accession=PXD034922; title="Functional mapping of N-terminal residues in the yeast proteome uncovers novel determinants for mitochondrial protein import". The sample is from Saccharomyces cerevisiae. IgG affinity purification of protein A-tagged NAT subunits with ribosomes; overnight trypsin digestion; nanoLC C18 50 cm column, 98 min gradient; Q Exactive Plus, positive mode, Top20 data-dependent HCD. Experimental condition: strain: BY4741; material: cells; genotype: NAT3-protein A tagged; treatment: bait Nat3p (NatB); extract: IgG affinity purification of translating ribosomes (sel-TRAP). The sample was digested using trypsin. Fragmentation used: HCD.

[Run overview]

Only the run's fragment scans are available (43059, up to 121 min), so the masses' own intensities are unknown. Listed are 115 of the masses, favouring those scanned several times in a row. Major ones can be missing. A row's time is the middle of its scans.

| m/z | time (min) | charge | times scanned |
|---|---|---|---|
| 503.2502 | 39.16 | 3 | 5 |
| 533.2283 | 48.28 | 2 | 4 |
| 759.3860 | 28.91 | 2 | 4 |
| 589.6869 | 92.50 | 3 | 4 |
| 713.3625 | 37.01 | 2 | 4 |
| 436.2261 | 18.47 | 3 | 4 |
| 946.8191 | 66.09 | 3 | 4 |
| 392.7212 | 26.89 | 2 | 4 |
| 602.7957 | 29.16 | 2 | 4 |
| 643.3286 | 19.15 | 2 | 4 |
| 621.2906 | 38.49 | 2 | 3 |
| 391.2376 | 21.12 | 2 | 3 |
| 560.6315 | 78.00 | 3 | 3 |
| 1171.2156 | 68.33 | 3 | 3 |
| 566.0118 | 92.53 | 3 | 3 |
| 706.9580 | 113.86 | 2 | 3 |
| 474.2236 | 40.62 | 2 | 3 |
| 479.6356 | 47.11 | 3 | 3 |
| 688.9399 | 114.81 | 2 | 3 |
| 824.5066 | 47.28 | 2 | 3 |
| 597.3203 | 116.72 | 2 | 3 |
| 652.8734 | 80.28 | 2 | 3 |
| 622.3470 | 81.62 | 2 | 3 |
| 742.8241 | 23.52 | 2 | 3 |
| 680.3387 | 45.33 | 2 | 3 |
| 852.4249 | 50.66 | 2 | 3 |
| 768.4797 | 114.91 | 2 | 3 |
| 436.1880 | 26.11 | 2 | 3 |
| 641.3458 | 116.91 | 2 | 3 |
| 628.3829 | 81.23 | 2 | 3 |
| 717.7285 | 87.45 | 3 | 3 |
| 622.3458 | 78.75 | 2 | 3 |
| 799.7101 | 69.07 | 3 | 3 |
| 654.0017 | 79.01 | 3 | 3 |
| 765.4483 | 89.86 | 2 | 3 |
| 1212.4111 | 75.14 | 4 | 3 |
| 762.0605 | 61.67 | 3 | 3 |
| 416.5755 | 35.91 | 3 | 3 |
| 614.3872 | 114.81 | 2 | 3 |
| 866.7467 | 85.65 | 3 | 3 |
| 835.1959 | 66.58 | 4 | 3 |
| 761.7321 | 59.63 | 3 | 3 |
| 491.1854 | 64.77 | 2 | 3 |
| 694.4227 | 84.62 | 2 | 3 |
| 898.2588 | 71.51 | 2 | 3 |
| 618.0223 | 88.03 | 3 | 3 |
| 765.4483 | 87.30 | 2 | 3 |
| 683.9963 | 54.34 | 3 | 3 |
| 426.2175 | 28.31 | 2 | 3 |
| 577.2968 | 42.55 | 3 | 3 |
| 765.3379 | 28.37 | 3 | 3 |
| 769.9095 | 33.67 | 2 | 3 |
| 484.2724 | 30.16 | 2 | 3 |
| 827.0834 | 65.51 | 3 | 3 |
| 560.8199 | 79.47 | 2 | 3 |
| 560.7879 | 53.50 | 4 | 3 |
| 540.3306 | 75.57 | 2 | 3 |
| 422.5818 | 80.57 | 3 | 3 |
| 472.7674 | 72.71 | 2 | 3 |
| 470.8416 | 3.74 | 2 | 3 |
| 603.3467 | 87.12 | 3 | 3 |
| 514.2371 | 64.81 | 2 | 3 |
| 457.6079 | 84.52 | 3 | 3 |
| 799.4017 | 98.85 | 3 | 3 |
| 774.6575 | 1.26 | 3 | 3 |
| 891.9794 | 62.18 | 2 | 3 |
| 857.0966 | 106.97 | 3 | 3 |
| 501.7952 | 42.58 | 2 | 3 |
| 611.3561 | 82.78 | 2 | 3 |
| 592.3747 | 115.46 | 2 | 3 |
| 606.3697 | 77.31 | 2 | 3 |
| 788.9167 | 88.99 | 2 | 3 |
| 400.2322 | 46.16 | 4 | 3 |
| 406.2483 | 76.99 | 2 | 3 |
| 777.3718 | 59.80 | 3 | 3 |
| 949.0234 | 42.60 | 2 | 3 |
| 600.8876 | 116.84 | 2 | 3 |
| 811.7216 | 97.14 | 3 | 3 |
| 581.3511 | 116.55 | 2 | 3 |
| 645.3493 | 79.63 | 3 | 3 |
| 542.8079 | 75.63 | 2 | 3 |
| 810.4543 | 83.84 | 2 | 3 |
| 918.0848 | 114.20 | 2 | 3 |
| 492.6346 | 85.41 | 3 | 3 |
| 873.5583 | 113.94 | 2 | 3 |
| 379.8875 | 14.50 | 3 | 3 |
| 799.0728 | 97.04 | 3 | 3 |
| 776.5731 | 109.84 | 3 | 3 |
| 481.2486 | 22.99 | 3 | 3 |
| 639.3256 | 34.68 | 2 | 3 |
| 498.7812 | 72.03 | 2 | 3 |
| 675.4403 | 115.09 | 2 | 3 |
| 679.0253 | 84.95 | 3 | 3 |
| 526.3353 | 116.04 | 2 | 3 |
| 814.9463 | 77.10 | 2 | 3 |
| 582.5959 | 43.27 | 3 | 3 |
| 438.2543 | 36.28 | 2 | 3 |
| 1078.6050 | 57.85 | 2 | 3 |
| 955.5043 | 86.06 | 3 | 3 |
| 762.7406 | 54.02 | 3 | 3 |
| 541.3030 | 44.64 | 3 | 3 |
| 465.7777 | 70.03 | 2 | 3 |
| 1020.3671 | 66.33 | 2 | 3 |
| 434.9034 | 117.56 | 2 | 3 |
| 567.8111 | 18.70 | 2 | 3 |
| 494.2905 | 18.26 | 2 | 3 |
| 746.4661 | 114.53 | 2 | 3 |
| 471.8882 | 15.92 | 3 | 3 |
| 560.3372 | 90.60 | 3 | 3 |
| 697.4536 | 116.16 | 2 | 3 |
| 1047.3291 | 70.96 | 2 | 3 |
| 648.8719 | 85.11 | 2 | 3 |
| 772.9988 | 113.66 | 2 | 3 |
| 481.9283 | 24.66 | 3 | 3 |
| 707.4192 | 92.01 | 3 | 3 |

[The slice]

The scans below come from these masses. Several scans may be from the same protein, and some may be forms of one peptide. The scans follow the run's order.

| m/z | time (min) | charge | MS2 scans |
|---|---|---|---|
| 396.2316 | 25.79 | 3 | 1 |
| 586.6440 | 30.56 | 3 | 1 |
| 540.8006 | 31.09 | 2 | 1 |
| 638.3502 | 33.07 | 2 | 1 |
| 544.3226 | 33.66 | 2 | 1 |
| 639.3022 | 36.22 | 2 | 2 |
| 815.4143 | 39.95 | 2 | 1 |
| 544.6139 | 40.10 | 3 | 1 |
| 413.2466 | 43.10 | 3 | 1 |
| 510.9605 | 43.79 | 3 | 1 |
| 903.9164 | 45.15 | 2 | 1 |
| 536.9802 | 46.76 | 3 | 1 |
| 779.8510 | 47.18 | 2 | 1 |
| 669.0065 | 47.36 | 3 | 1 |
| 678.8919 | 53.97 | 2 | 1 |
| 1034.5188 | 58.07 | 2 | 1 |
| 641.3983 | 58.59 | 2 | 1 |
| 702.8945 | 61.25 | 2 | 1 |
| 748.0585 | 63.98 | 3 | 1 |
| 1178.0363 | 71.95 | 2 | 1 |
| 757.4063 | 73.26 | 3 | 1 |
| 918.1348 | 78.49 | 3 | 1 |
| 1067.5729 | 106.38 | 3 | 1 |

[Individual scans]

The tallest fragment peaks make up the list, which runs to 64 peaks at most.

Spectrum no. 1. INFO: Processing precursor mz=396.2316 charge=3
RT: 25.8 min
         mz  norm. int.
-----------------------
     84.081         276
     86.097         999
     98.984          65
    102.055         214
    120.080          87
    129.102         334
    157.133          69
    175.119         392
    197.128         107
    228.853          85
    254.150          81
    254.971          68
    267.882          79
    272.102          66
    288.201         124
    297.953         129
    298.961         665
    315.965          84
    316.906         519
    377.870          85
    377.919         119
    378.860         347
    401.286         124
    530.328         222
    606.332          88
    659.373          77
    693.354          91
Top candidate: IKNATEELLR, fairly high
From: Cop9 signalosome complex subunit 12 (CSN12, P47130)
Annotated peaks:
immonium L/I	86.097
y1	175.119
immonium K-NH3	84.081
y4	530.328
immonium E	102.055
y2	288.201
y3	401.286
y5	659.373

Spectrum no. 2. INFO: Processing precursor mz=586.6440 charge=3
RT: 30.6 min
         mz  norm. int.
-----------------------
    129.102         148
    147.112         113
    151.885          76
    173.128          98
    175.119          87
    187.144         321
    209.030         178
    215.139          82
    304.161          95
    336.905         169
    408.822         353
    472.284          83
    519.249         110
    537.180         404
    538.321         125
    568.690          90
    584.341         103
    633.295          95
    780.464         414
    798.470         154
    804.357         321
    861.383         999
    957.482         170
Top candidate: KINVELTVGGGGNSQER, high
From: Nucleolar protein 6 (NOP6, Q07623)
Annotated peaks:
y9	861.383
b7-H2O	780.464
LT-CO internal	187.144
y8	804.357
b7	798.470
y4	519.249
b5	584.341
y5	633.295
y2	304.161
y1	175.119
LT internal	215.139

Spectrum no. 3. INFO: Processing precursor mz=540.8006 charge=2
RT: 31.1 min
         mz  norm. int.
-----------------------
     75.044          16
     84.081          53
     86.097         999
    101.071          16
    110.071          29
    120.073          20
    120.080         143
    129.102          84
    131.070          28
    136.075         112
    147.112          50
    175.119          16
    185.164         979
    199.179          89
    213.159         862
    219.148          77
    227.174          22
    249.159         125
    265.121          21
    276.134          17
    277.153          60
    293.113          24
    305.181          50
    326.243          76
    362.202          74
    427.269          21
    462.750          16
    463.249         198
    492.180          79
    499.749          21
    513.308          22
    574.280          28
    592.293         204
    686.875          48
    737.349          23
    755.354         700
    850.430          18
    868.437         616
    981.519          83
Top candidate: VLIYETGSAK, high
From: Protein MAK11 (MAK11, P20484)
Annotated peaks:
immonium L/I	86.097
a2	185.164
b2	213.159
y7	755.354
y8	868.437
y6	592.293
y5	463.249
IY-CO internal	249.159
immonium Y	136.075
LI-CO internal	199.179
y1-H2O	129.102
y9	981.519
b3	326.243
y4	362.202
IY internal	277.153
immonium K-NH3	84.081
y3	305.181
y1	147.112
y6-H2O	574.280
YE internal	293.113
y7-H2O	737.349
LI internal	227.174
y8-H2O	850.430

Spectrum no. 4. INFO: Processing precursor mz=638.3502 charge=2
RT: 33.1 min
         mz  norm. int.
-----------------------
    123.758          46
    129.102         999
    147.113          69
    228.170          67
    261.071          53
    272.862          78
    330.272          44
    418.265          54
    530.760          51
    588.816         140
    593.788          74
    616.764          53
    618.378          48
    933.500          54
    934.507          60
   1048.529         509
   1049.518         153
Top candidate: VKDWETVGTLK, high
From: Protein MAK11 (MAK11, P20484)
Annotated peaks:
y1-H2O	129.102
y9	1048.529
y10++	588.816
y1	147.113
b2	228.170
y8 isotope	934.507
y8	933.500
y4	418.265
y6	618.378

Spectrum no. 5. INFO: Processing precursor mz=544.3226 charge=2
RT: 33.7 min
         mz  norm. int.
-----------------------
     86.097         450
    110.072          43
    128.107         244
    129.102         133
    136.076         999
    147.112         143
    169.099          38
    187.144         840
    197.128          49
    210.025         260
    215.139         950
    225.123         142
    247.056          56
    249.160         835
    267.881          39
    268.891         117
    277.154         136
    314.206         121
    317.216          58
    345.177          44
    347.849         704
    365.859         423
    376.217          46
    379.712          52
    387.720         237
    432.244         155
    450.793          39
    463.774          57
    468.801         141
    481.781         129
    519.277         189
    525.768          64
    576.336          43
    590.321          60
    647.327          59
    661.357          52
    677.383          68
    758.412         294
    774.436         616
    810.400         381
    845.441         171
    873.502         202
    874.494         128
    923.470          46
Top candidate: TIVPTSIQTK, high
From: Mediator of RNA polymerase II transcription subunit 16 (SIN4, P32259)
Annotated peaks:
b2	215.139
a2	187.144
y7	774.436
immonium L/I	86.097
y7++	387.720
y8	873.502
y1	147.112
y1-H2O	129.102
b3	314.206
y6	677.383
b2-H2O	197.128
y3	376.217
y5	576.336

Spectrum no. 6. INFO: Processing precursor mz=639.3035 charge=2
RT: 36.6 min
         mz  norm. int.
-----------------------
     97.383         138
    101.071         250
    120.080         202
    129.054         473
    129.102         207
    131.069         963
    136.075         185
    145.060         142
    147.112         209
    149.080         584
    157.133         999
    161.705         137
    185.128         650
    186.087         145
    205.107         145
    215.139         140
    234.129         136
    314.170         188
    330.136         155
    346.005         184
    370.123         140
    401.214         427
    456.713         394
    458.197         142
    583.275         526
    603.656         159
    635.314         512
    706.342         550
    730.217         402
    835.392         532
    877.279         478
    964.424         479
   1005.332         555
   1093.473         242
Top candidate: ALEEEASFPER, high
From: THO complex subunit HPR1 (HPR1, P17629)
Annotated peaks:
a2	157.133
b2	185.128
y6	706.342
y7	835.392
y5	635.314
y8	964.424
y3	401.214
y9	1093.473
immonium F	120.080
b3	314.170

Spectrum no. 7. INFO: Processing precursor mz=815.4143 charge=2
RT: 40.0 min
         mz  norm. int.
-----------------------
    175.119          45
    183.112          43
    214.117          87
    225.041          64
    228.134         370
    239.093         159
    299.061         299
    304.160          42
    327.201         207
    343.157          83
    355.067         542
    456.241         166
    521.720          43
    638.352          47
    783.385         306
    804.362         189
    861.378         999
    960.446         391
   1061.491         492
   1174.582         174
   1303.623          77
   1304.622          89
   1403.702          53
Compared with scan 2, this peptide measures about 128.10 Da lighter. The peaks in common include that scan's y1, y2, y8 and y9. Shifted by that mass: scan 2's b5 to 456.241 (b4 here).
Top candidate: INVELTVGGGGNSQER, high
From: Nucleolar protein 6 (NOP6, Q07623)
Annotated peaks:
y9	861.378
y11	1061.491
y10	960.446
b2	228.134
b3	327.201
y8	804.362
y12	1174.582
b4	456.241
y13 isotope	1304.622
NV internal	214.117
y13	1303.623
y1	175.119
y2	304.160

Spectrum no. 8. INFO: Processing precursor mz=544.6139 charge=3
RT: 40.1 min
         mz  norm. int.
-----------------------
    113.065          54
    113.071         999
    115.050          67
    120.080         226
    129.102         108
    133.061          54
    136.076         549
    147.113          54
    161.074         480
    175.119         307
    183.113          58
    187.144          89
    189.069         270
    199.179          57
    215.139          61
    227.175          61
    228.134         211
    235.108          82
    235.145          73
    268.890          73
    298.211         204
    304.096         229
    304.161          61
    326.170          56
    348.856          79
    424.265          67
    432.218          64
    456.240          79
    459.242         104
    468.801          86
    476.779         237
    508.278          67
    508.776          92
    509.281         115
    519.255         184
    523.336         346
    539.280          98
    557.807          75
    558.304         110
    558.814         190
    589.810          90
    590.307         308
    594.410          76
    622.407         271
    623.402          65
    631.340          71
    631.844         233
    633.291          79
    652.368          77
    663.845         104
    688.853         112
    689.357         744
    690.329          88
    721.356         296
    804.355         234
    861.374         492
Top candidate: INVELTVGGGGNSQER at M+2, high
From: Nucleolar protein 6 (NOP6, Q07623)
Annotated peaks:
y9	861.374
y1	175.119
y8	804.355
b2	228.134
y4	519.255
y6	690.329
y5	633.291
b4	456.240
b6-H2O	652.368
y3	432.218
y2	304.161

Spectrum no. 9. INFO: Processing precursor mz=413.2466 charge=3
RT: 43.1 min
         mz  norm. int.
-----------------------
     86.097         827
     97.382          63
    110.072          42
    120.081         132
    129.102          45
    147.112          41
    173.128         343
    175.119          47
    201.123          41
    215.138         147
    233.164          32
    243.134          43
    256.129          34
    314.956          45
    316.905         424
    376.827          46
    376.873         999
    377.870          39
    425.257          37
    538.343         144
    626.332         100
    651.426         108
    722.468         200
Top candidate: IESSVALLHLR, high
From: Adenylate cyclase (CYR1, P08678)
Annotated peaks:
immonium L/I	86.097
y6	722.468
a2	215.138
y4	538.343
y5	651.426
y1	175.119
b2	243.134
immonium H	110.072
y3	425.257

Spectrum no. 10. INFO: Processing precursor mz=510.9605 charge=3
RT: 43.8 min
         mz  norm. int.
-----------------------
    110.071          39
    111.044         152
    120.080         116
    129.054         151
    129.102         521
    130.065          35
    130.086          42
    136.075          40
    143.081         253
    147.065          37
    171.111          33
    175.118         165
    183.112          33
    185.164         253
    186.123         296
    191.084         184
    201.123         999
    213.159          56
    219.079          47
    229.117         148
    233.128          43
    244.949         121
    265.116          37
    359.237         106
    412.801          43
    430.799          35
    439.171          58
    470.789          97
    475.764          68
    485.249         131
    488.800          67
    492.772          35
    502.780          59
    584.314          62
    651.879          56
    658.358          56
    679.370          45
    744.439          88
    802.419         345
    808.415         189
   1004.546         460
Top candidate: DIIGKPYGSQIAIR, fairly high
From: tRNA (adenine(58)-N(1))-methyltransferase catalytic subunit TRM61 (GCD14, P46959)
Annotated peaks:
a2	201.123
y9	1004.546
y1	175.118
b2	229.117
y3	359.237
y7	744.439
y9++	502.780
y12++	651.879
immonium Y	136.075

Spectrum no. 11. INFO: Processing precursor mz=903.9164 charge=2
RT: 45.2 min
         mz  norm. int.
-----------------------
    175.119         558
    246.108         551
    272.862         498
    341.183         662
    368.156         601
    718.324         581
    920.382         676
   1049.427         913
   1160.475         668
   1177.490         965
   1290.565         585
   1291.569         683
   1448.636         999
Top candidate: SASISALQESDNEWNR, high
From: THO complex subunit HPR1 (HPR1, P17629)
Annotated peaks:
y12	1448.636
y9	1177.490
y8	1049.427
y10 isotope	1291.569
y7	920.382
b4-H2O	341.183
y10	1290.565
y5	718.324
y1	175.119
b3	246.108

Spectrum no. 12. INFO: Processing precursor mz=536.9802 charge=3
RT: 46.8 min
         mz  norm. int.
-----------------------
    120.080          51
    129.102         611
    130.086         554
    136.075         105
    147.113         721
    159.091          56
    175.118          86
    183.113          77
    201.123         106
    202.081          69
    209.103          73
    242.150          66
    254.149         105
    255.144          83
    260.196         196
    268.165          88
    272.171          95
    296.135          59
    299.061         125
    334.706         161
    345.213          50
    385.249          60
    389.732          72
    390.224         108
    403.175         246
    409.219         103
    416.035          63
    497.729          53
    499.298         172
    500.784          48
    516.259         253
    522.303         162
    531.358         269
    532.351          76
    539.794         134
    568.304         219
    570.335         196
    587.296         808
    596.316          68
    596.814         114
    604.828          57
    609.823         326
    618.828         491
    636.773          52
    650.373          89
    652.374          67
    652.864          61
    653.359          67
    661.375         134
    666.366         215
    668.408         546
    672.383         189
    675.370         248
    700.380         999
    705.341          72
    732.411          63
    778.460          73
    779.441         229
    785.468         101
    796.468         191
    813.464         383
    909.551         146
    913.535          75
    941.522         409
Top candidate: RMDIALLQHGTLLK, high
From: Nucleolar protein 6 (NOP6, Q07623)
Annotated peaks:
b6	700.380
b5	587.296
y1	147.113
y1-H2O	129.102
y1-NH3	130.086
y6	668.408
b11++	618.828
b8	941.522
b7	813.464
b11-H2O++	609.823
b4	516.259
b12++	675.370
b3	403.175
y7-NH3	779.441
b10++	568.304
b12-H2O++	666.366
y2	260.196
y7	796.468
a6	672.383
y6++	334.706
y8	909.551
b9++	539.794
y7-NH3++	390.224
HGTL internal	409.219
a7	785.468
y7-H2O	778.460
y7-H2O++	389.732
LQ internal	242.150
HGT internal	296.135

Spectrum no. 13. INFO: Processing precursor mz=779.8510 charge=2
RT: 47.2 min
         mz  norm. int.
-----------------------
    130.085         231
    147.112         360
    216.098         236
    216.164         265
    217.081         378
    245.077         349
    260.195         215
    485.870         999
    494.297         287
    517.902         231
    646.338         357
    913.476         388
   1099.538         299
Top candidate: DENTGESQGFAYLK, fairly high
From: U2 snRNP component IST3 (IST3, P40565)
Annotated peaks:
y8	913.476
a2	217.081
y1	147.112
b2	245.077
y10	1099.538
y4	494.297
NT internal	216.098
y1-NH3	130.085
y2	260.195

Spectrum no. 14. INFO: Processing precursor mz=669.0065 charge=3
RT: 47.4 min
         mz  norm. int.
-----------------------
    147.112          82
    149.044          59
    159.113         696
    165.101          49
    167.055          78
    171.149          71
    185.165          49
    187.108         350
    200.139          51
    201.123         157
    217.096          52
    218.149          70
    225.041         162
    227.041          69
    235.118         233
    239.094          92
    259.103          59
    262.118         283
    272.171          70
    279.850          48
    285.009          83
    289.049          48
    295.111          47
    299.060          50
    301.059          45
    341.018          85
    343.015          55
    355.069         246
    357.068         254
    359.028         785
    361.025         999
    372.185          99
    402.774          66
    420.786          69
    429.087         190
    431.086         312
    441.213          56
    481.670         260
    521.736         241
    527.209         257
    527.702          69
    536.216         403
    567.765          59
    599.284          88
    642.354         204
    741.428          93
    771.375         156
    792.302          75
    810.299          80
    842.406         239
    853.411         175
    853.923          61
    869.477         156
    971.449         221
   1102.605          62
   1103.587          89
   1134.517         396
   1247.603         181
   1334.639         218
Top candidate: SVISGNLSLYEATAASHER, high
From: Cop9 signalosome complex subunit 12 (CSN12, P47130)
Annotated peaks:
a2	159.113
y10	1134.517
b2	187.108
y8	842.406
y9	971.449
y12	1334.639
y11	1247.603
y16++	853.411
y7	771.375
ISGN internal	372.185
y5	599.284
y10++	567.765
SGN internal	259.103
y3	441.213

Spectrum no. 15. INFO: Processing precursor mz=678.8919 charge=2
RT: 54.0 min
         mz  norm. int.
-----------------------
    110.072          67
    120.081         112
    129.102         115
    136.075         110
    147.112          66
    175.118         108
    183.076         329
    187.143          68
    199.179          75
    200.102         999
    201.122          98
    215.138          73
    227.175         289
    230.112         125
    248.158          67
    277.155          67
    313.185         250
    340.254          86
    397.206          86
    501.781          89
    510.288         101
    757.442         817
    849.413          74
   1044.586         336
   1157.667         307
Top candidate: AQLSSIPGELLTK, fairly high
From: Adenylate cyclase (CYR1, P08678)
Annotated peaks:
b2	200.102
y7	757.442
y10	1044.586
b2-NH3	183.076
y11	1157.667
LL internal	227.175
b3	313.185
y1-H2O	129.102
PGELL internal	510.288
LS internal	201.122
IPGE internal	397.206
LL-CO internal	199.179
LT internal	215.138
LT-CO internal	187.143
y2	248.158
y1	147.112

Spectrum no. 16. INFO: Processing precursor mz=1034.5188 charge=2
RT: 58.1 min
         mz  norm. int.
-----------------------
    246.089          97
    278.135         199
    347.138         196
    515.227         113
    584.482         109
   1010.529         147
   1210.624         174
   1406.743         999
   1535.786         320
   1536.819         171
Top candidate: MNTSVEPVSLGESNLISYK, fairly high
From: THO complex subunit HPR1 (HPR1, P17629)
Annotated peaks:
y13	1406.743
y14	1535.786
b3	347.138
y11	1210.624
b5-H2O	515.227
b2	246.089

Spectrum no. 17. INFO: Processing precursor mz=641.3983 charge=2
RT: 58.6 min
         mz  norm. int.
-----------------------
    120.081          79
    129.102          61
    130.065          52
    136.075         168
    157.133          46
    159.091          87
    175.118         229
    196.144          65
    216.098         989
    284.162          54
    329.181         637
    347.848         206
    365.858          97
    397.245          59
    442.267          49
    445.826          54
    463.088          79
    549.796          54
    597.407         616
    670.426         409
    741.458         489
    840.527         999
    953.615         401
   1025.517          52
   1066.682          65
Top candidate: TNLIVAPVSVLR, high
From: ATP-dependent helicase ULS1 (ULS1, Q08562)
Annotated peaks:
y8	840.527
b2	216.098
b3	329.181
y7	741.458
y6	670.426
y9	953.615
y1	175.118
y10	1066.682
PVS internal	284.162
b4	442.267

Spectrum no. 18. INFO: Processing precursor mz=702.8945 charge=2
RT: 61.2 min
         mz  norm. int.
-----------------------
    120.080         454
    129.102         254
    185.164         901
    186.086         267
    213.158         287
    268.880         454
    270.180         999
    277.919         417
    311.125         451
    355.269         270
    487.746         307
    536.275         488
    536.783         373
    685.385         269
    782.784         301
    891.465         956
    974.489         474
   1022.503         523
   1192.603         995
Top candidate: VLGLMDVTLNTTK, fairly high
From: Adenylate cyclase (CYR1, P08678)
Annotated peaks:
b3	270.180
y11	1192.603
y8	891.465
a2	185.164
y9	1022.503
b2	213.158
y1-H2O	129.102

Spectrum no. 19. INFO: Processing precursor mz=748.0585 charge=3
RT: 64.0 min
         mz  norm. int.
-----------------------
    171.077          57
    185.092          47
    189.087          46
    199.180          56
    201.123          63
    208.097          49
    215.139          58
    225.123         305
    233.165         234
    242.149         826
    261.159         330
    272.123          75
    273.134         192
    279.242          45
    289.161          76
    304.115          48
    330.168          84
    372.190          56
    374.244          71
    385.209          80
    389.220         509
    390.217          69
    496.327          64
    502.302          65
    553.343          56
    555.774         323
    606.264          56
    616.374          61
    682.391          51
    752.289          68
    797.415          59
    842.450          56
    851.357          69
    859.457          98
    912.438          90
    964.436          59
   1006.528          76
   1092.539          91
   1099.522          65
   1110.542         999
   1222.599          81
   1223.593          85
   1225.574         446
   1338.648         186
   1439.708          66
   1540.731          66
Top candidate: IQFILSTTLDPTDDEGHVLK, high
From: Mediator of RNA polymerase II transcription subunit 16 (SIN4, P32259)
Annotated peaks:
y10	1110.542
b2	242.149
b3	389.220
y11	1225.574
FI internal	261.159
y10++	555.774
b2-NH3	225.123
FI-CO internal	233.165
y12	1338.648
y10-H2O	1092.539
y8	912.438
TLD internal	330.168
FIL internal	374.244
y14	1540.731
y13	1439.708
b4	502.302
y4	496.327
LS internal	201.123
y7	797.415
TL internal	215.139
ST-H2O internal	171.077
b3-NH3	372.190
y5	553.343
y6	682.391
ST internal	189.087

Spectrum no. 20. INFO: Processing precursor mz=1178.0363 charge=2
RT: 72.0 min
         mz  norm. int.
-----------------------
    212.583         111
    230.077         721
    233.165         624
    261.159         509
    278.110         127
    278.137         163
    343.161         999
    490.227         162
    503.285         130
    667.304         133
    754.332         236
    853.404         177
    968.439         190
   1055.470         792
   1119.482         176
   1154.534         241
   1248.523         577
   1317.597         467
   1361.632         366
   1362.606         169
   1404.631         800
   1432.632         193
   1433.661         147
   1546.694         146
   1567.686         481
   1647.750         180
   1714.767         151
Top candidate: FIIDSMTNAIEDEEENNLEK at M+1, fairly high
From: THO complex subunit HPR1 (HPR1, P17629)
Annotated peaks:
a2	233.165
y10	1248.523
b2	261.159
y11	1361.632
y12	1432.632
y14	1647.750
y9	1119.482
y13	1546.694
y4	503.285

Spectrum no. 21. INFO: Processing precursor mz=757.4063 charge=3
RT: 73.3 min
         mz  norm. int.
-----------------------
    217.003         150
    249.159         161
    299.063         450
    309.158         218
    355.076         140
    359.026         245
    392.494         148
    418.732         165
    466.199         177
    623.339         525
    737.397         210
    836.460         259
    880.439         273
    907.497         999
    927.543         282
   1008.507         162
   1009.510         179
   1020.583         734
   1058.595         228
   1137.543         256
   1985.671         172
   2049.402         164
Top candidate: LPGLQNNVALLEQEQSELFK, fairly high
From: ATP-dependent helicase ULS1 (ULS1, Q08562)
Annotated peaks:
b9	907.497
b10	1020.583
y7	880.439
b8	836.460
y9	1137.543
b7	737.397
y8 isotope	1009.510
y8	1008.507

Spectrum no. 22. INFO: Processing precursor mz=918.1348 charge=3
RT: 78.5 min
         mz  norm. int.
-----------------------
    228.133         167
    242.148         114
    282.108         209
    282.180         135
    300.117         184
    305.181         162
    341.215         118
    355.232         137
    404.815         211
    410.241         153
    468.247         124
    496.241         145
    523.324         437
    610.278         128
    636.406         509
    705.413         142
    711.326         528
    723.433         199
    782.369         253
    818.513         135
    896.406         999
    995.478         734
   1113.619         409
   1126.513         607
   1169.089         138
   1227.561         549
Top candidate: PAIQLLSLYNPSDLTMVNAGGEYASK, high
From: Cell division control protein 1 (CDC1, P40986)
Annotated peaks:
y9	896.406
y10	995.478
y11	1126.513
y12	1227.561
y7	711.326
b6	636.406
b5	523.324
b10	1113.619
y8	782.369
PSD-H2O internal	282.108
b7	723.433
PSD internal	300.117
y3	305.181
b4	410.241
IQL internal	355.232
b3	282.180
b8-H2O	818.513
y4	468.247
IQ internal	242.148

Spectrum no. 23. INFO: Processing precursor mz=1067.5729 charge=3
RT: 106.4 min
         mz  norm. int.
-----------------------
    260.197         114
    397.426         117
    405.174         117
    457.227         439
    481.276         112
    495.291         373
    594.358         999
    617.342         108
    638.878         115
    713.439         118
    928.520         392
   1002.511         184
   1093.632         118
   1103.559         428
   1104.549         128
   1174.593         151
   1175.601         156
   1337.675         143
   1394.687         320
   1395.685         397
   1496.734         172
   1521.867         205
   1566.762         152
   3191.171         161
Top candidate: LGGPGLVPVGFVSIIDIATGYATGNDVIEDIK, fairly high
From: Bud emergence protein 1 (BEM1, P29366)
Annotated peaks:
b7	594.358
DVIE internal	457.227
y10	1103.559
y13 isotope	1395.685
b6	495.291
y13	1394.687
b16	1521.867
y9	1002.511
y11 isotope	1175.601
y15	1566.762
y11	1174.593
y12	1337.675
b12	1093.632
y2	260.197
y5	617.342

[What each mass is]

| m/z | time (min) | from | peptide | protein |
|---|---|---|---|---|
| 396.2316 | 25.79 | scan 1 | IKNATEELLR | CSN12 |
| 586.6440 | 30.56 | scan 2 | KINVELTVGGGGNSQER | NOP6 |
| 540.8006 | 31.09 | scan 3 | VLIYETGSAK | MAK11 |
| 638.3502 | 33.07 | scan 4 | VKDWETVGTLK | MAK11 |
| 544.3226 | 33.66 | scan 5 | TIVPTSIQTK | SIN4 |
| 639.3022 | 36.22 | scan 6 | ALEEEASFPER | HPR1 |
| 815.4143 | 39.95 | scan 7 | INVELTVGGGGNSQER | NOP6 |
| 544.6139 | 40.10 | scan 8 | INVELTVGGGGNSQER at M+2 | NOP6 |
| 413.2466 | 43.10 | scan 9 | IESSVALLHLR | CYR1 |
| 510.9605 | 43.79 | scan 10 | DIIGKPYGSQIAIR | GCD14 |
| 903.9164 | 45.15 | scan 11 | SASISALQESDNEWNR | HPR1 |
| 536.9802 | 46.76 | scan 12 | RMDIALLQHGTLLK | NOP6 |
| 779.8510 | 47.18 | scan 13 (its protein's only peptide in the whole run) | DENTGESQGFAYLK | IST3 (rests on one peptide) |
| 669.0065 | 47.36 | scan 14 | SVISGNLSLYEATAASHER | CSN12 |
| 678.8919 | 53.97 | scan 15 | AQLSSIPGELLTK | CYR1 |
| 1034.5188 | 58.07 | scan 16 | MNTSVEPVSLGESNLISYK | HPR1 |
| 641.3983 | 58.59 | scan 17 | TNLIVAPVSVLR | ULS1 |
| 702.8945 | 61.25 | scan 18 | VLGLMDVTLNTTK | CYR1 |
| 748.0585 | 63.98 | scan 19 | IQFILSTTLDPTDDEGHVLK | SIN4 |
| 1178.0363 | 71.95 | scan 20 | FIIDSMTNAIEDEEENNLEK at M+1 | HPR1 |
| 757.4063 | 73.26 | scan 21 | LPGLQNNVALLEQEQSELFK | ULS1 |
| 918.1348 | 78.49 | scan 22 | PAIQLLSLYNPSDLTMVNAGGEYASK | CDC1 |
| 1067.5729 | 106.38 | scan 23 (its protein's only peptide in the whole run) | LGGPGLVPVGFVSIIDIATGYATGNDVIEDIK | BEM1 (rests on one peptide) |

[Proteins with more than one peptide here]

- Scans 1 and 14: 2 peptides of Cop9 signalosome complex subunit 12 (CSN12, P47130). These scans cover residues 75-84 and 306-324 of its 423 residues.
- Scans 2, 7, 8 and 12: 3 peptides of Nucleolar protein 6 (NOP6, Q07623). These scans cover residues 131-144 and 147-163 of its 225 residues.
- Scans 3 and 4: 2 peptides of Protein MAK11 (MAK11, P20484). These scans cover residues 136-146 and 217-226 of its 414 residues.
- Scans 5 and 19: 2 peptides of Mediator of RNA polymerase II transcription subunit 16 (SIN4, P32259). These scans cover residues 333-352 and 944-953 of its 974 residues.
- Scans 6, 11, 16 and 20: 4 peptides of THO complex subunit HPR1 (HPR1, P17629). These scans cover residues 72-91, 153-171, 225-240 and 652-662 of its 752 residues.
- Scans 9, 15 and 18: 3 peptides of Adenylate cyclase (CYR1, P08678). These scans cover residues 1050-1062, 1324-1336 and 1976-1986 of its 2026 residues.
- Scans 17 and 21: 2 peptides of ATP-dependent helicase ULS1 (ULS1, Q08562). These scans cover residues 295-314 and 995-1006 of its 1619 residues.